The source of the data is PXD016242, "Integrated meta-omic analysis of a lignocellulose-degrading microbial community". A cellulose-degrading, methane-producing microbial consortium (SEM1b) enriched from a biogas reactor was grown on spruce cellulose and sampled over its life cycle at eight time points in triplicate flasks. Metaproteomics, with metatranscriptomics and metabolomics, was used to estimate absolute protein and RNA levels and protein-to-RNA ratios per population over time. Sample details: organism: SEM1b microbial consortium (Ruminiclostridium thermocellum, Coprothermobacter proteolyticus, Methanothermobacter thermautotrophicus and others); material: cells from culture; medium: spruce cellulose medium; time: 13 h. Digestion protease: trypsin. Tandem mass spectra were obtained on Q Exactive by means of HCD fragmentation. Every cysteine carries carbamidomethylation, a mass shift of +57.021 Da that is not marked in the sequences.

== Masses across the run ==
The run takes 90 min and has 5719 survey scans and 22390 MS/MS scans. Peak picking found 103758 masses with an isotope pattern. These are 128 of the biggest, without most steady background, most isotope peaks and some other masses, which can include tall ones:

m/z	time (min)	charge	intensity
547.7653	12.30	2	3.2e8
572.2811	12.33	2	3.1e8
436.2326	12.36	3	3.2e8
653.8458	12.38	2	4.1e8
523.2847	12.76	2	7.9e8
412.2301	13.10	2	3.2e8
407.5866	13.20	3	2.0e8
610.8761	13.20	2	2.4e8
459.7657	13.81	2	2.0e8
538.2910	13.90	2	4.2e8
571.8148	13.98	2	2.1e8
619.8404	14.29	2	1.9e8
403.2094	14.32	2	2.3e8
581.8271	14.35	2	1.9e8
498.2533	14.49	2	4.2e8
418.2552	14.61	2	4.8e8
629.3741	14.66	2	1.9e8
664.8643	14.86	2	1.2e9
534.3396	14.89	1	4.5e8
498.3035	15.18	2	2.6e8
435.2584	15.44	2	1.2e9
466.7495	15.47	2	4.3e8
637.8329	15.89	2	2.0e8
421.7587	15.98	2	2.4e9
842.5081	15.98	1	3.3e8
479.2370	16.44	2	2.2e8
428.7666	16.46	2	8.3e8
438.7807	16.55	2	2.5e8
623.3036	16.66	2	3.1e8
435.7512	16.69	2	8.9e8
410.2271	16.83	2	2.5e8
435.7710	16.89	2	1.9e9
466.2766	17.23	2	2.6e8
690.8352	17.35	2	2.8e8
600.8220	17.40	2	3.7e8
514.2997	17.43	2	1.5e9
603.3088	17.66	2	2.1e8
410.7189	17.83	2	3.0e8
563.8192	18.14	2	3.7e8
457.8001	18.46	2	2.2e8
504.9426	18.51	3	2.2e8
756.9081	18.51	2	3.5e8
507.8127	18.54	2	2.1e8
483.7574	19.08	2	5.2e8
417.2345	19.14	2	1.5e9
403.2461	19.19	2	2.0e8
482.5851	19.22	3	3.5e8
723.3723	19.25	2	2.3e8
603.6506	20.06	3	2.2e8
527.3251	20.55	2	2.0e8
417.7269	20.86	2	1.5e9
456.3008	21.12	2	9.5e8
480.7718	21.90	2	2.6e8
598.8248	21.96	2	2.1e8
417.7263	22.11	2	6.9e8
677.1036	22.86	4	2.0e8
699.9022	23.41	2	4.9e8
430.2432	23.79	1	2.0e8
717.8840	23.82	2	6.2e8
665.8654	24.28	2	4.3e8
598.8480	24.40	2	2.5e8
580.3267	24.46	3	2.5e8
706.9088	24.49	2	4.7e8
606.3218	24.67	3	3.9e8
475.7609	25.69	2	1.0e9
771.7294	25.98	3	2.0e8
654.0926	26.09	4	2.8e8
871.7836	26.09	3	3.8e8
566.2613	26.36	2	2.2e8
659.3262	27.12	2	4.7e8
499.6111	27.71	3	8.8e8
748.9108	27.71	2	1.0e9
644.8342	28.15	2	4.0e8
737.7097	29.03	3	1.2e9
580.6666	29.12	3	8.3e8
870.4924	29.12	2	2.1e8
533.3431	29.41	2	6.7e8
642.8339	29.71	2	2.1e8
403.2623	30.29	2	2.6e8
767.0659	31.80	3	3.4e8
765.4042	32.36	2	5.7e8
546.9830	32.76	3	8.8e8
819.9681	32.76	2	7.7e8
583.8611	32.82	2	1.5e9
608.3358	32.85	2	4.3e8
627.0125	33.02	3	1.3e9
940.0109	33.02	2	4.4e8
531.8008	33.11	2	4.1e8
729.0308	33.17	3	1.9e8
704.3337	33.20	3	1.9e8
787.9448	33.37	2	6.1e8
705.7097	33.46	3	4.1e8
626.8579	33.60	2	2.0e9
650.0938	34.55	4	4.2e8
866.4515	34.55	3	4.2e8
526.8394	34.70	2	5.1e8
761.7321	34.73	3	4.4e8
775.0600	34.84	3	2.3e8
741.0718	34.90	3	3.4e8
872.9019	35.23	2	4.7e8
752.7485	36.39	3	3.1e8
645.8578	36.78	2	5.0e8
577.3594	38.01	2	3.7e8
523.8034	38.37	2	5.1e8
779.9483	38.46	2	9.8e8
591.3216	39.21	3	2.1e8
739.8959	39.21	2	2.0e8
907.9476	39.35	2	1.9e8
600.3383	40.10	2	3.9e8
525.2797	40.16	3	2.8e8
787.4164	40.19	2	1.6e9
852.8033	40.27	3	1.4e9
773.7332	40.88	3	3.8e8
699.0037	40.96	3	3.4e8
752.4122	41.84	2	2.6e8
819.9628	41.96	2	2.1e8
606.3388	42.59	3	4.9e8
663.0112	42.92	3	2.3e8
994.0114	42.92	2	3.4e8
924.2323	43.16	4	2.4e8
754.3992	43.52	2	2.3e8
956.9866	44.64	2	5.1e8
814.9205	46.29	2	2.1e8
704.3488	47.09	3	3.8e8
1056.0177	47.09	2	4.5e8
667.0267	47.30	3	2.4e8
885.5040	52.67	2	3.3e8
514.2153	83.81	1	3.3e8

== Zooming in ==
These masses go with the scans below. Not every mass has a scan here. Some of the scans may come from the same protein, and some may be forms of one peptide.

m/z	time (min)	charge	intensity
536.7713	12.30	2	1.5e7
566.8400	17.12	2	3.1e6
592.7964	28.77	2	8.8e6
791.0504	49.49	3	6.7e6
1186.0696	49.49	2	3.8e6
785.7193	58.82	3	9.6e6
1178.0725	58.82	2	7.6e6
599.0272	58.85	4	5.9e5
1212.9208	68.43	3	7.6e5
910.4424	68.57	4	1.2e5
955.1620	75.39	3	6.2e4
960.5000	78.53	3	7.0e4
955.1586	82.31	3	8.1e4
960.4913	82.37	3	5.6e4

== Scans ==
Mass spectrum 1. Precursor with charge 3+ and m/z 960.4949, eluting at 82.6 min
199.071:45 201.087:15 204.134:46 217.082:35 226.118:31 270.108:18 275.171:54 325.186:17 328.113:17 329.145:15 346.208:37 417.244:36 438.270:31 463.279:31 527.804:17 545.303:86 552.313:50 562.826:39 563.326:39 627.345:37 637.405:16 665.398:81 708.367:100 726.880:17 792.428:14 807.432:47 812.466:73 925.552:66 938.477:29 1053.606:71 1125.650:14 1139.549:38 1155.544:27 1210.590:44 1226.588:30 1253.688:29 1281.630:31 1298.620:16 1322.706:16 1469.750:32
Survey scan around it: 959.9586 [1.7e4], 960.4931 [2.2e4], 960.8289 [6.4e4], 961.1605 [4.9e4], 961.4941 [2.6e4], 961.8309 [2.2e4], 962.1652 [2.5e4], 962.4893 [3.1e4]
Best match: LPQVGGIFIQAESELAASNM(ox)VYGAAAAGK
How sure: 0.98
Next best: n/a
From: Ketoisovalerate oxidoreductase subunit VorB (VOR) (2-oxoisovalerate oxidoreductase beta chain) (2-oxoisovalerate ferredoxinreductase subunit beta) (COPRO5265_0785, B5Y8N5, Coprothermobacter proteolyticus)
Fragment matches: 199.071 = int(ES-H2O); 201.087 = int(AE); 204.134 = y2; 217.082 = int(ES); 226.118 = int(PQ); 275.171 = y3; 325.186 = int(PQV); 329.145 = int(QAE); 346.208 = y4; 417.244 = y5; 438.270 = b4; 545.303 = y7; 552.313 = b6; 637.405 = a7; 665.398 = b7; 708.367 = y8; 807.432 = y9; 812.466 = b8; 925.552 = b9; 1053.606 = b10; 1155.544 = y12; 1226.588 = y13; 1253.688 = b12; 1322.706 = b13-H2O; 1469.750 = b14

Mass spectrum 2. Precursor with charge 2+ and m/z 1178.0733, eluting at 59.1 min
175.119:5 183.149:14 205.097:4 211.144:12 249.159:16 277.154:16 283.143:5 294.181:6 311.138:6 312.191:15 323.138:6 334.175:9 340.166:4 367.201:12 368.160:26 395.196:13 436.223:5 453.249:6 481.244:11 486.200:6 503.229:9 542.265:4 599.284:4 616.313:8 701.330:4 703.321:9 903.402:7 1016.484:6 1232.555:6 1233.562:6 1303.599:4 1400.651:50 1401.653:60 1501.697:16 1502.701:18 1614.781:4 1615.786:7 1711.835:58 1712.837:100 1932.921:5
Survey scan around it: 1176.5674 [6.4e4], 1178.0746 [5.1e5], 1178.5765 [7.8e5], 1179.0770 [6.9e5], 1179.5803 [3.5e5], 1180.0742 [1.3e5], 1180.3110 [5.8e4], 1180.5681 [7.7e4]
Best match: LYFGYPITPASEIAEYMAYR
How sure: 0.98
Next best: n/a
From: Ketoisovalerate oxidoreductase subunit VorB (VOR) (2-oxoisovalerate oxidoreductase beta chain) (2-oxoisovalerate ferredoxinreductase subunit beta) (COPRO5265_0785, B5Y8N5, Coprothermobacter proteolyticus)
Fragment matches: 175.119 = y1; 249.159 = a2; 277.154 = b2; 294.181 = int(PIT-H2O); 312.191 = int(PIT); 368.160 = int(YFG); 453.249 = a4; 481.244 = b4; 703.321 = y5; 903.402 = y7; 1016.484 = y8; 1232.555 = y10; 1233.562 = y10 M+1; 1303.599 = y11; 1400.651 = y12; 1401.653 = y12 M+1; 1501.697 = y13; 1502.701 = y13 M+1; 1614.781 = y14; 1615.786 = y14 M+1; 1711.835 = y15; 1712.837 = y15 M+1

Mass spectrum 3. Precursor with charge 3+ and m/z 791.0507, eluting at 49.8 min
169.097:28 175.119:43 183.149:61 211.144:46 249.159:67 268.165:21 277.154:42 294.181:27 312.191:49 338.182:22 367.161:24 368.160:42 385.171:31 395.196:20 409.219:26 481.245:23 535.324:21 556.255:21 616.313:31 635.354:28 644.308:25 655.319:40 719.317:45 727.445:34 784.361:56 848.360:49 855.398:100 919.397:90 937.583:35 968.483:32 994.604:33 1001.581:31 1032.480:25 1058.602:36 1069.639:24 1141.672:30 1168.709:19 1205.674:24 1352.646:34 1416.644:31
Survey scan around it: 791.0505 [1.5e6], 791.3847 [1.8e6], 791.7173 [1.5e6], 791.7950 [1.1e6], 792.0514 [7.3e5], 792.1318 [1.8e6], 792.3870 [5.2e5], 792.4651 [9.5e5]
Relative to scan 2, the neutral mass is about 16.00 Da heavier. The peaks in common include that scan's b2, b4 and y1. Shifted by that mass: scan 2's y5 to 719.317, y7 to 919.397, y8 to 1032.480, y12 to 1416.644.
Best match: LYFGYPITPASEIAEYM(ox)AYR
How sure: 0.99
Next best: n/a
From: Ketoisovalerate oxidoreductase subunit VorB (VOR) (2-oxoisovalerate oxidoreductase beta chain) (2-oxoisovalerate ferredoxinreductase subunit beta) (COPRO5265_0785, B5Y8N5, Coprothermobacter proteolyticus)
Fragment matches: 169.097 = int(PA); 175.119 = y1; 183.149 = int(PI-CO); 211.144 = int(PI); 249.159 = a2; 277.154 = b2; 294.181 = int(PIT-H2O); 312.191 = int(PIT); 338.182 = y2; 368.160 = int(YFG); 385.171 = int(PASE); 409.219 = y3; 481.245 = b4; 556.255 = y4; 616.313 = a5; 644.308 = b5; 655.319 = y5-CH4SO; 719.317 = y5; 784.361 = y6-CH4SO; 848.360 = y6; 855.398 = y7-CH4SO; 919.397 = y7; 968.483 = y8-CH4SO; 1032.480 = y8; 1352.646 = y12-CH4SO; 1416.644 = y12

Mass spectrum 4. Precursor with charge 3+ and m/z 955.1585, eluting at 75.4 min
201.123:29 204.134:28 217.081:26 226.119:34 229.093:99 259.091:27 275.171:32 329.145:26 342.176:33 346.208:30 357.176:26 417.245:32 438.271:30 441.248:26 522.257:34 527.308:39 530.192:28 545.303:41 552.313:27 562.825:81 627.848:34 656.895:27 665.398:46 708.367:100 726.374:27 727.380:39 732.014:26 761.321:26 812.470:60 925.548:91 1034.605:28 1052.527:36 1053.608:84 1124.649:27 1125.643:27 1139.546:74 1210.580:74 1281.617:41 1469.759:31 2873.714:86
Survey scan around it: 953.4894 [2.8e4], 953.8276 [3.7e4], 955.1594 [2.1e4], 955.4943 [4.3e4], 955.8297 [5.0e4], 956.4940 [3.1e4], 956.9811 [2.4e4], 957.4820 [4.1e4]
Compared with scan 1, the neutral mass is about 16.01 Da lighter. Shared peaks include scan 1's b10, b14, y2, y3, y4, y5, y7 and y8. Shifted by that mass: scan 1's y12 to 1139.546, y13 to 1210.580.
Best match: LPQVGGIFIQAESELAASNMVYGAAAAGK
How sure: 0.99
Next best: n/a
From: Ketoisovalerate oxidoreductase subunit VorB (VOR) (2-oxoisovalerate oxidoreductase beta chain) (2-oxoisovalerate ferredoxinreductase subunit beta) (COPRO5265_0785, B5Y8N5, Coprothermobacter proteolyticus)
Fragment matches: 204.134 = y2; 217.081 = int(ES); 226.119 = int(PQ); 275.171 = y3; 329.145 = int(QAE); 342.176 = int(QVGG); 346.208 = y4; 417.245 = y5; 438.271 = b4; 545.303 = y7; 552.313 = b6; 665.398 = b7; 708.367 = y8; 812.470 = b8; 925.548 = b9; 1052.527 = y11; 1053.608 = b10; 1124.649 = b11; 1125.643 = b11 M+1; 1139.546 = y12; 1210.580 = y13; 1281.617 = y14; 1469.759 = b14

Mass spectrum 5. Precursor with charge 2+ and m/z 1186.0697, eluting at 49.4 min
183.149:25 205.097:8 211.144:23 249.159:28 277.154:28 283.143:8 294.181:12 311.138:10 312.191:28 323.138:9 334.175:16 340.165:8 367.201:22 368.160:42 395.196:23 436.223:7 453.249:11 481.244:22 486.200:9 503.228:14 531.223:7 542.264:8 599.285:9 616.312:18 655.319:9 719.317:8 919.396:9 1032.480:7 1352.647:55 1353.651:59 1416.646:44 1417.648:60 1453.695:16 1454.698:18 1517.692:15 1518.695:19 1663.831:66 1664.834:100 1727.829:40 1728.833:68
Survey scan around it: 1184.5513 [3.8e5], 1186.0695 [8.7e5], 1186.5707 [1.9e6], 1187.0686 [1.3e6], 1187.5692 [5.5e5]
Same neutral mass as scan 3, in a different charge state and at about the same time. Recurring here: that scan's b2, b4, y5, y7, y8 and y12.
Best match: LYFGYPITPASEIAEYM(ox)AYR
How sure: 0.90
Next best: n/a
From: Ketoisovalerate oxidoreductase subunit VorB (VOR) (2-oxoisovalerate oxidoreductase beta chain) (2-oxoisovalerate ferredoxinreductase subunit beta) (COPRO5265_0785, B5Y8N5, Coprothermobacter proteolyticus)
Fragment matches: 249.159 = a2; 277.154 = b2; 294.181 = int(PIT-H2O); 312.191 = int(PIT); 368.160 = int(YFG); 453.249 = a4; 481.244 = b4; 531.223 = int(YFGY); 655.319 = y5-CH4SO; 719.317 = y5; 919.396 = y7; 1032.480 = y8; 1352.647 = y12-CH4SO; 1353.651 = y12-CH4SO M+1; 1416.646 = y12; 1417.648 = y12 M+1; 1453.695 = y13-CH4SO; 1454.698 = y13-CH4SO M+1; 1517.692 = y13; 1518.695 = y13 M+1; 1663.831 = y15-CH4SO; 1664.834 = y15-CH4SO M+1; 1727.829 = y15; 1728.833 = y15 M+1

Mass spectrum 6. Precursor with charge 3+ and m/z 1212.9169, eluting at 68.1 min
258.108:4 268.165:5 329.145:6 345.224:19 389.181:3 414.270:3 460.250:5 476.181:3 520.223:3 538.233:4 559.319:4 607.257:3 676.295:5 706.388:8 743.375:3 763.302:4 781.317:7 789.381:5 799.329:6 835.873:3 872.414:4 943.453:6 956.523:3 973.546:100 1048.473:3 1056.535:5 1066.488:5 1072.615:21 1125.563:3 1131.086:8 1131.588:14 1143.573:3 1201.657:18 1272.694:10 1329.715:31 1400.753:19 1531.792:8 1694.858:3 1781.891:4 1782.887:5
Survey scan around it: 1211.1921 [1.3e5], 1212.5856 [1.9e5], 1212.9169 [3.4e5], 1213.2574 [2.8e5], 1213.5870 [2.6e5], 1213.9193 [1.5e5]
Best match: YAMTASSSPGISLM(ox)QEALSYMAGAEVPGLFVDAVR picked at isotope +1
How sure: 0.85
Next best: n/a
From: Ketoisovalerate oxidoreductase subunit VorB (VOR) (2-oxoisovalerate oxidoreductase beta chain) (2-oxoisovalerate ferredoxinreductase subunit beta) (COPRO5265_0785, B5Y8N5, Coprothermobacter proteolyticus)
Fragment matches: 258.108 = int(QE); 268.165 = int(PGI); 329.145 = int(QEA); 345.224 = y3; 460.250 = y4; 476.181 = int(M(ox)QEA); 520.223 = b5-H2O; 538.233 = b5; 559.319 = y5; 607.257 = b6-H2O; 706.388 = y6; 781.317 = b8-H2O; 799.329 = b8; 956.523 = y9-NH3; 973.546 = y9; 1048.473 = b11-H2O; 1066.488 = b11; 1072.615 = y10; 1201.657 = y11; 1272.694 = y12; 1329.715 = y13; 1400.753 = y14; 1531.792 = y15; 1694.858 = y16; 1781.891 = y17; 1782.887 = y17 M+1

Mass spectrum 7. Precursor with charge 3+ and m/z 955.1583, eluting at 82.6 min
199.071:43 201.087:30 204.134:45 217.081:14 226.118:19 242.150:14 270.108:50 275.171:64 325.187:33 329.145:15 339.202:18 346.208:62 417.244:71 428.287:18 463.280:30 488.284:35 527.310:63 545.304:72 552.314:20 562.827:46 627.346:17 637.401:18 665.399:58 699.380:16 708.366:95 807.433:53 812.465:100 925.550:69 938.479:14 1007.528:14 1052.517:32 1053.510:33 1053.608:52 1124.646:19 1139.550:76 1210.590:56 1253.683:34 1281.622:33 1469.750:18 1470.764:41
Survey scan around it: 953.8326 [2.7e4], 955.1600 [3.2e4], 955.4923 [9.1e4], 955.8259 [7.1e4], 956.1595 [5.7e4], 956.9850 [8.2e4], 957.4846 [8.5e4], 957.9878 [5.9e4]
Same precursor as scan 4, but 7 min later. Recurring here: scan 4's y4, y5, y7, y8, y11, y12, y13 and y14.
Best match: LPQVGGIFIQAESELAASNMVYGAAAAGK
How sure: 0.98
Next best: n/a
From: Ketoisovalerate oxidoreductase subunit VorB (VOR) (2-oxoisovalerate oxidoreductase beta chain) (2-oxoisovalerate ferredoxinreductase subunit beta) (COPRO5265_0785, B5Y8N5, Coprothermobacter proteolyticus)
Fragment matches: 199.071 = int(ES-H2O); 201.087 = int(AE); 204.134 = y2; 217.081 = int(ES); 226.118 = int(PQ); 242.150 = int(IQ); 275.171 = y3; 325.187 = int(PQV); 329.145 = int(QAE); 339.202 = b3; 346.208 = y4; 417.244 = y5; 488.284 = y6; 545.304 = y7; 552.314 = b6; 637.401 = a7; 665.399 = b7; 708.366 = y8; 807.433 = y9; 812.465 = b8; 925.550 = b9; 938.479 = y10; 1052.517 = y11; 1053.608 = b10; 1124.646 = b11; 1139.550 = y12; 1210.590 = y13; 1253.683 = b12; 1281.622 = y14; 1469.750 = b14

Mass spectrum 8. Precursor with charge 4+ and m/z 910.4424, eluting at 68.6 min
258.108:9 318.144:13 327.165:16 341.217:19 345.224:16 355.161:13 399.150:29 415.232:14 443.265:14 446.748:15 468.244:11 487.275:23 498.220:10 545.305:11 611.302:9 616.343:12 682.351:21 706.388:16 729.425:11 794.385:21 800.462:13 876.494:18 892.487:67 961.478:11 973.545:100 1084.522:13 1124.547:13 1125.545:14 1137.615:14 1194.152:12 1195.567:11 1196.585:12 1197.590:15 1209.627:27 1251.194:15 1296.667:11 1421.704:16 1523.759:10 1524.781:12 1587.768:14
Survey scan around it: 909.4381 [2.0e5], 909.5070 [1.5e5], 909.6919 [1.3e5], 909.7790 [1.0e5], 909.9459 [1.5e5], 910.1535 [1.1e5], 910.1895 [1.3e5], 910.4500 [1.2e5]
Best match: YAMTASSSPGISLM(ox)QEALSYMAGAEVPGLFVDAVR picked at isotope +3
How sure: 0.20
Next best: YAM(ox)TASSSPGISLMQEALSYMAGAEVPGLFVDAVR picked at isotope +3 0.20; YAMTASSSPGISLMQEALSYM(ox)AGAEVPGLFVDAVR picked at isotope +3 0.15; YAMTASSSP(ox)GISLMQEALSYMAGAEVPGLFVDAVR picked at isotope +3 0.05
The doubt is over which residue is modified.
From: Ketoisovalerate oxidoreductase subunit VorB (VOR) (2-oxoisovalerate oxidoreductase beta chain) (2-oxoisovalerate ferredoxinreductase subunit beta) (COPRO5265_0785, B5Y8N5, Coprothermobacter proteolyticus), if the peptide is right
Fragment matches for the leading candidate: 258.108 = int(GAE); 345.224 = y3; 415.232 = int(PGLF); 487.275 = y9^2; 706.388 = y6; 876.494 = y8; 973.545 = y9

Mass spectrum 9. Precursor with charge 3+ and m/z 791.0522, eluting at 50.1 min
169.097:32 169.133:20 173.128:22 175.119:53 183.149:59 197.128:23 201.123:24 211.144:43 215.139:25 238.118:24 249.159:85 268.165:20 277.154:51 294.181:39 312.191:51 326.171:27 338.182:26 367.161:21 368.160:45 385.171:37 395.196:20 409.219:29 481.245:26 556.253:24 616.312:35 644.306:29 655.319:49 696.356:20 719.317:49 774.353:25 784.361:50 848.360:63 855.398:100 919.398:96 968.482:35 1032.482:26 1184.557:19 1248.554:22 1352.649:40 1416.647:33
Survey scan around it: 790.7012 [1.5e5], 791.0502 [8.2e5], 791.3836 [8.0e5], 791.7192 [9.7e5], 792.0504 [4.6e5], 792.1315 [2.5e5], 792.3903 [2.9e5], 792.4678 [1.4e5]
Same precursor as scan 3 and at about the same time. Shared peaks include that scan's y2, y3, y4, y5, y6, y7, y8 and y12.
Best match: LYFGYPITPASEIAEYM(ox)AYR
How sure: 0.99
Next best: n/a
From: Ketoisovalerate oxidoreductase subunit VorB (VOR) (2-oxoisovalerate oxidoreductase beta chain) (2-oxoisovalerate ferredoxinreductase subunit beta) (COPRO5265_0785, B5Y8N5, Coprothermobacter proteolyticus)
Fragment matches: 169.097 = int(PA); 175.119 = y1; 183.149 = int(PI-CO); 197.128 = int(IT-H2O); 211.144 = int(PI); 215.139 = int(IT); 249.159 = a2; 277.154 = b2; 294.181 = int(PIT-H2O); 312.191 = int(PIT); 338.182 = y2; 368.160 = int(YFG); 385.171 = int(PASE); 409.219 = y3; 481.245 = b4; 556.253 = y4; 616.312 = a5; 644.306 = b5; 655.319 = y5-CH4SO; 719.317 = y5; 784.361 = y6-CH4SO; 848.360 = y6; 855.398 = y7-CH4SO; 919.398 = y7; 968.482 = y8-CH4SO; 1032.482 = y8; 1184.557 = y10-CH4SO; 1248.554 = y10; 1352.649 = y12-CH4SO; 1416.647 = y12

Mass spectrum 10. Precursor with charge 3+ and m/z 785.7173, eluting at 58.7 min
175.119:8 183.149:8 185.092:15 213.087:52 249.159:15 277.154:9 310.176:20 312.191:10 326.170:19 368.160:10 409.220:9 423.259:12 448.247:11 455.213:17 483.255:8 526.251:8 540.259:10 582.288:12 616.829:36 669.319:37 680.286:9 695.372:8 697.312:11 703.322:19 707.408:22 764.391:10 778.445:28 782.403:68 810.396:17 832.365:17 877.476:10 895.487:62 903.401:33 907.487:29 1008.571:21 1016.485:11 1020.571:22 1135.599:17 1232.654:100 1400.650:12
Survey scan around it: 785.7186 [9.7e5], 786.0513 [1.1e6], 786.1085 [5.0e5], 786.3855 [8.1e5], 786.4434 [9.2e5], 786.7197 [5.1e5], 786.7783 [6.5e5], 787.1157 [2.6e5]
The same neutral mass as scan 2, in a different charge state and at about the same time. The peaks in common include that scan's b2, y1, y5, y7, y8 and y12.
Best match: LYFGYPITPASEIAEYMAYR
How sure: 0.90
Next best: n/a
From: Ketoisovalerate oxidoreductase subunit VorB (VOR) (2-oxoisovalerate oxidoreductase beta chain) (2-oxoisovalerate ferredoxinreductase subunit beta) (COPRO5265_0785, B5Y8N5, Coprothermobacter proteolyticus)
Fragment matches: 175.119 = y1; 249.159 = a2; 277.154 = b2; 409.220 = y3; 540.259 = y4; 703.322 = y5; 832.365 = y6; 903.401 = y7; 1016.485 = y8; 1400.650 = y12

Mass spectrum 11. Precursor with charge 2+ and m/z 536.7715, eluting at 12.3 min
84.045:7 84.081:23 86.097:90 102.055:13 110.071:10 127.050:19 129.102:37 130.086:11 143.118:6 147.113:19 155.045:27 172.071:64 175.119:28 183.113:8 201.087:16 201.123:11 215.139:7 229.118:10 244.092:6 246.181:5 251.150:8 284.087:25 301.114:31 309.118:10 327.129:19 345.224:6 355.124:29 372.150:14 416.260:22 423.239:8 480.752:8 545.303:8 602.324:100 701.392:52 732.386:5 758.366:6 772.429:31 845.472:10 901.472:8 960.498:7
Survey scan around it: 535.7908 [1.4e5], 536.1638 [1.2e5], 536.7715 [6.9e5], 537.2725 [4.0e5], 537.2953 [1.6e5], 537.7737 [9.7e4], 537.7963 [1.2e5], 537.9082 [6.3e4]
Best match: GNEAVGEAAVR
How sure: 0.99
Next best: n/a
From: Ketoisovalerate oxidoreductase subunit VorB (VOR) (2-oxoisovalerate oxidoreductase beta chain) (2-oxoisovalerate ferredoxinreductase subunit beta) (COPRO5265_0785, B5Y8N5, Coprothermobacter proteolyticus)
Fragment matches: 84.045 = immonium E-H2O; 102.055 = immonium E; 155.045 = b2-NH3; 172.071 = b2; 175.119 = y1; 201.087 = int(EA); 244.092 = int(NE); 284.087 = b3-NH3; 301.114 = b3; 345.224 = y3; 355.124 = b4-NH3; 372.150 = b4; 416.260 = y4; 545.303 = y5; 602.324 = y6; 701.392 = y7; 772.429 = y8; 901.472 = y9

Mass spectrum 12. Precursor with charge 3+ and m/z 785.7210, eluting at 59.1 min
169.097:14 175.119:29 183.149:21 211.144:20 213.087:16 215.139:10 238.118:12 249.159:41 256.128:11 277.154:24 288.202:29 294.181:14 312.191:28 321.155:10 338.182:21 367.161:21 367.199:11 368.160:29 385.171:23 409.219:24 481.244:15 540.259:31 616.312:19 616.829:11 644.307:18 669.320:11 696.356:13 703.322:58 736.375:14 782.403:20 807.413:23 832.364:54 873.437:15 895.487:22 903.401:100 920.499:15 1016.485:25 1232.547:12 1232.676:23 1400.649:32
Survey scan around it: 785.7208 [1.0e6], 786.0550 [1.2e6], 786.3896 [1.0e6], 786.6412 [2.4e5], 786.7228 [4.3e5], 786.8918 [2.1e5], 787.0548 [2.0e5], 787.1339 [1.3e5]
The same neutral mass as scan 2, in a different charge state and at about the same time. Shared peaks include that scan's b2, b4, y1, y5, y7, y8 and y12.
Best match: LYFGYPITPASEIAEYMAYR
How sure: 0.99
Next best: n/a
From: Ketoisovalerate oxidoreductase subunit VorB (VOR) (2-oxoisovalerate oxidoreductase beta chain) (2-oxoisovalerate ferredoxinreductase subunit beta) (COPRO5265_0785, B5Y8N5, Coprothermobacter proteolyticus)
Fragment matches: 169.097 = int(PA); 175.119 = y1; 183.149 = int(PI-CO); 211.144 = int(PI); 215.139 = int(IT); 238.118 = int(PAS-H2O); 249.159 = a2; 256.128 = int(PAS); 277.154 = b2; 294.181 = int(PIT-H2O); 312.191 = int(PIT); 321.155 = y2-NH3; 338.182 = y2; 368.160 = int(YFG); 385.171 = int(PASE); 409.219 = y3; 481.244 = b4; 540.259 = y4; 616.312 = a5; 644.307 = b5; 703.322 = y5; 832.364 = y6; 903.401 = y7; 1016.485 = y8; 1400.649 = y12

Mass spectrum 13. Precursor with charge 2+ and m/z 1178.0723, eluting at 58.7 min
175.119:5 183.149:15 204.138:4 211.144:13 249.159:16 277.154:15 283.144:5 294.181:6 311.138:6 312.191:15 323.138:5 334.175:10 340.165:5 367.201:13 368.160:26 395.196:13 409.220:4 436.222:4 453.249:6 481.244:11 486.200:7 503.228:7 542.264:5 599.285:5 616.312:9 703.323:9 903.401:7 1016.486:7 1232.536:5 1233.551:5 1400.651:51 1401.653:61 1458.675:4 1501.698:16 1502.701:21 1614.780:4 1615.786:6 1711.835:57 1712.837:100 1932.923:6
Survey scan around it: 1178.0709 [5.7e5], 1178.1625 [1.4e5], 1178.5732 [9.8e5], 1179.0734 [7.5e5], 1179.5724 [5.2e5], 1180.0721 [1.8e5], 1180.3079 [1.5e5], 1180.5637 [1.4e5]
Same neutral mass as scan 10, in a different charge state and at about the same time. Recurring here: scan 10's b2, y1, y3, y5, y7, y8 and y12.
Best match: LYFGYPITPASEIAEYMAYR
How sure: 0.98
Next best: n/a
From: Ketoisovalerate oxidoreductase subunit VorB (VOR) (2-oxoisovalerate oxidoreductase beta chain) (2-oxoisovalerate ferredoxinreductase subunit beta) (COPRO5265_0785, B5Y8N5, Coprothermobacter proteolyticus)
Fragment matches: 175.119 = y1; 249.159 = a2; 277.154 = b2; 294.181 = int(PIT-H2O); 312.191 = int(PIT); 368.160 = int(YFG); 409.220 = y3; 453.249 = a4; 481.244 = b4; 703.323 = y5; 903.401 = y7; 1016.486 = y8; 1400.651 = y12; 1401.653 = y12 M+1; 1501.698 = y13; 1502.701 = y13 M+1; 1614.780 = y14; 1615.786 = y14 M+1; 1711.835 = y15; 1712.837 = y15 M+1

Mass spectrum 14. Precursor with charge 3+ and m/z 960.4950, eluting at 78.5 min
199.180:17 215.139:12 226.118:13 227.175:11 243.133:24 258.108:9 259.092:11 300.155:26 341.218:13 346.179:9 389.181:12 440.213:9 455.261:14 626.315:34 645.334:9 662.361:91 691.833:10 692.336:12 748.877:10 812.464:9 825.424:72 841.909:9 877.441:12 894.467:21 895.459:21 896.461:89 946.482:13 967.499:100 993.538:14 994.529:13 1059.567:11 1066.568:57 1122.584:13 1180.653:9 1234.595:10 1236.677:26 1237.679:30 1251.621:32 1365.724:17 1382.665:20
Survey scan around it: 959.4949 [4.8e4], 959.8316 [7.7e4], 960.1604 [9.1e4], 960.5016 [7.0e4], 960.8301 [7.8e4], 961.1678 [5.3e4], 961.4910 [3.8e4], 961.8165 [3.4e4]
Best match: LPQVGGIFIQAESELAASNM(ox)VYGAAAAGK
How sure: 0.45
Next best: n/a
From: Ketoisovalerate oxidoreductase subunit VorB (VOR) (2-oxoisovalerate oxidoreductase beta chain) (2-oxoisovalerate ferredoxinreductase subunit beta) (COPRO5265_0785, B5Y8N5, Coprothermobacter proteolyticus), if the peptide is right
Fragment matches: 346.179 = y8-NH3^2; 812.464 = b8; 1236.677 = b12-NH3; 1237.679 = b12-NH3 M+1

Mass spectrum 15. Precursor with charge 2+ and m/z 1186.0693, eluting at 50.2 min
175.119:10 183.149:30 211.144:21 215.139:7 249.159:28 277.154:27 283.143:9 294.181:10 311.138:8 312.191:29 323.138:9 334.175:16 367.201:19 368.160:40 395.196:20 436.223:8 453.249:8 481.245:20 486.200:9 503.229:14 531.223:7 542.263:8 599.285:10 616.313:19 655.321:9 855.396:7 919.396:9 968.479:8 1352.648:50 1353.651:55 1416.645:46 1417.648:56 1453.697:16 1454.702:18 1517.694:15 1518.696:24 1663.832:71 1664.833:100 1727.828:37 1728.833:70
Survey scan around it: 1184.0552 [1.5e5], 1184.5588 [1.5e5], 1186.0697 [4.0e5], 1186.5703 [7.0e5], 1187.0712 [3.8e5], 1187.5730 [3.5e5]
The same precursor as scan 5. Shared peaks include that scan's b2, b4, y7, y12, y13 and y15.
Best match: LYFGYPITPASEIAEYM(ox)AYR
How sure: 0.90
Next best: n/a
From: Ketoisovalerate oxidoreductase subunit VorB (VOR) (2-oxoisovalerate oxidoreductase beta chain) (2-oxoisovalerate ferredoxinreductase subunit beta) (COPRO5265_0785, B5Y8N5, Coprothermobacter proteolyticus)
Fragment matches: 175.119 = y1; 249.159 = a2; 277.154 = b2; 453.249 = a4; 481.245 = b4; 655.321 = y5-CH4SO; 855.396 = y7-CH4SO; 919.396 = y7; 968.479 = y8-CH4SO; 1352.648 = y12-CH4SO; 1353.651 = y12-CH4SO M+1; 1416.645 = y12; 1417.648 = y12 M+1; 1453.697 = y13-CH4SO; 1454.702 = y13-CH4SO M+1; 1517.694 = y13; 1518.696 = y13 M+1; 1663.832 = y15-CH4SO; 1664.833 = y15-CH4SO M+1; 1727.828 = y15; 1728.833 = y15 M+1

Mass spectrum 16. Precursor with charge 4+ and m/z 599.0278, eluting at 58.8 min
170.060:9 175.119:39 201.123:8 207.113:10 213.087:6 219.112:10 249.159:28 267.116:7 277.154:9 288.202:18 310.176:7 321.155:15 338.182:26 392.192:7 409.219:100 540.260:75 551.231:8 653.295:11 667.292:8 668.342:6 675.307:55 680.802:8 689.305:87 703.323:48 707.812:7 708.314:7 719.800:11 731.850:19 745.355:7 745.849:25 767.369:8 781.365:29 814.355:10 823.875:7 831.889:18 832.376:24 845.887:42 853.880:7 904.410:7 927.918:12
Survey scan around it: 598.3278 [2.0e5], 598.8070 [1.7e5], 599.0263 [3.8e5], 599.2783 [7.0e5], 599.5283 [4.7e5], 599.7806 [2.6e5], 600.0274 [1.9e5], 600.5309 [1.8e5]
Best match: LYFGYPITPASEIAEYMAYR plus a calcium ion in place of two protons (+37.947 Da), site not determined
How sure: 0.40
Next best: n/a
From: Ketoisovalerate oxidoreductase subunit VorB (VOR) (2-oxoisovalerate oxidoreductase beta chain) (2-oxoisovalerate ferredoxinreductase subunit beta) (COPRO5265_0785, B5Y8N5, Coprothermobacter proteolyticus), if the peptide is right
Fragment matches: 175.119 = y1; 249.159 = a2; 277.154 = b2; 321.155 = y2-NH3; 338.182 = y2; 392.192 = y3-NH3; 409.219 = y3; 540.260 = y4; 703.323 = y5; 719.800 = y12^2; 814.355 = y6-H2O

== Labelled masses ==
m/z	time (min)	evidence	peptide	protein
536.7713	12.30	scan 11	GNEAVGEAAVR	Ketoisovalerate oxidoreductase subunit VorB (VOR) (2-oxoisovalerate oxidoreductase beta chain) (2-oxoisovalerate ferredoxinreductase subunit beta) (B5Y8N5)
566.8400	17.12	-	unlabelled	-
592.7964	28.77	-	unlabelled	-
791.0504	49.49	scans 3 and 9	LYFGYPITPASEIAEYM(ox)AYR	Ketoisovalerate oxidoreductase subunit VorB (VOR) (2-oxoisovalerate oxidoreductase beta chain) (2-oxoisovalerate ferredoxinreductase subunit beta) (B5Y8N5)
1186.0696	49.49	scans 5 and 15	LYFGYPITPASEIAEYM(ox)AYR	Ketoisovalerate oxidoreductase subunit VorB (VOR) (2-oxoisovalerate oxidoreductase beta chain) (2-oxoisovalerate ferredoxinreductase subunit beta) (B5Y8N5)
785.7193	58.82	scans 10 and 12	LYFGYPITPASEIAEYMAYR	Ketoisovalerate oxidoreductase subunit VorB (VOR) (2-oxoisovalerate oxidoreductase beta chain) (2-oxoisovalerate ferredoxinreductase subunit beta) (B5Y8N5)
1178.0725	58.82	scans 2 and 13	LYFGYPITPASEIAEYMAYR	Ketoisovalerate oxidoreductase subunit VorB (VOR) (2-oxoisovalerate oxidoreductase beta chain) (2-oxoisovalerate ferredoxinreductase subunit beta) (B5Y8N5)
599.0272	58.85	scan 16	LYFGYPITPASEIAEYMAYR and a calcium ion in place of two protons (+37.947 Da), position not fixed by the fragments (only a guess)	Ketoisovalerate oxidoreductase subunit VorB (VOR) (2-oxoisovalerate oxidoreductase beta chain) (2-oxoisovalerate ferredoxinreductase subunit beta) (B5Y8N5), if the peptide is right
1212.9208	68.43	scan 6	YAMTASSSPGISLM(ox)QEALSYMAGAEVPGLFVDAVR picked at isotope +1	Ketoisovalerate oxidoreductase subunit VorB (VOR) (2-oxoisovalerate oxidoreductase beta chain) (2-oxoisovalerate ferredoxinreductase subunit beta) (B5Y8N5)
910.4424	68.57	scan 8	YAMTASSSPGISLM(ox)QEALSYMAGAEVPGLFVDAVR picked at isotope +3 (only a guess)	Ketoisovalerate oxidoreductase subunit VorB (VOR) (2-oxoisovalerate oxidoreductase beta chain) (2-oxoisovalerate ferredoxinreductase subunit beta) (B5Y8N5), if the peptide is right
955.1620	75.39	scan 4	LPQVGGIFIQAESELAASNMVYGAAAAGK	Ketoisovalerate oxidoreductase subunit VorB (VOR) (2-oxoisovalerate oxidoreductase beta chain) (2-oxoisovalerate ferredoxinreductase subunit beta) (B5Y8N5)
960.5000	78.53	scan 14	LPQVGGIFIQAESELAASNM(ox)VYGAAAAGK (only a guess)	Ketoisovalerate oxidoreductase subunit VorB (VOR) (2-oxoisovalerate oxidoreductase beta chain) (2-oxoisovalerate ferredoxinreductase subunit beta) (B5Y8N5), if the peptide is right
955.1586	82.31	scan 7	LPQVGGIFIQAESELAASNMVYGAAAAGK	Ketoisovalerate oxidoreductase subunit VorB (VOR) (2-oxoisovalerate oxidoreductase beta chain) (2-oxoisovalerate ferredoxinreductase subunit beta) (B5Y8N5)
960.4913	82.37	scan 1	LPQVGGIFIQAESELAASNM(ox)VYGAAAAGK	Ketoisovalerate oxidoreductase subunit VorB (VOR) (2-oxoisovalerate oxidoreductase beta chain) (2-oxoisovalerate ferredoxinreductase subunit beta) (B5Y8N5)

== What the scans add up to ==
- Scans 1, 2, 3, 4, 5, 6, 7, 9, 10, 11, 12, 13 and 15: 4 peptides of Ketoisovalerate oxidoreductase subunit VorB (VOR) (2-oxoisovalerate oxidoreductase beta chain) (2-oxoisovalerate ferredoxinreductase subunit beta) (COPRO5265_0785, B5Y8N5, Coprothermobacter proteolyticus). These scans cover residues 9-19 and 24-107 of its 351 residues. Scans 8, 14 and 16 may belong here too.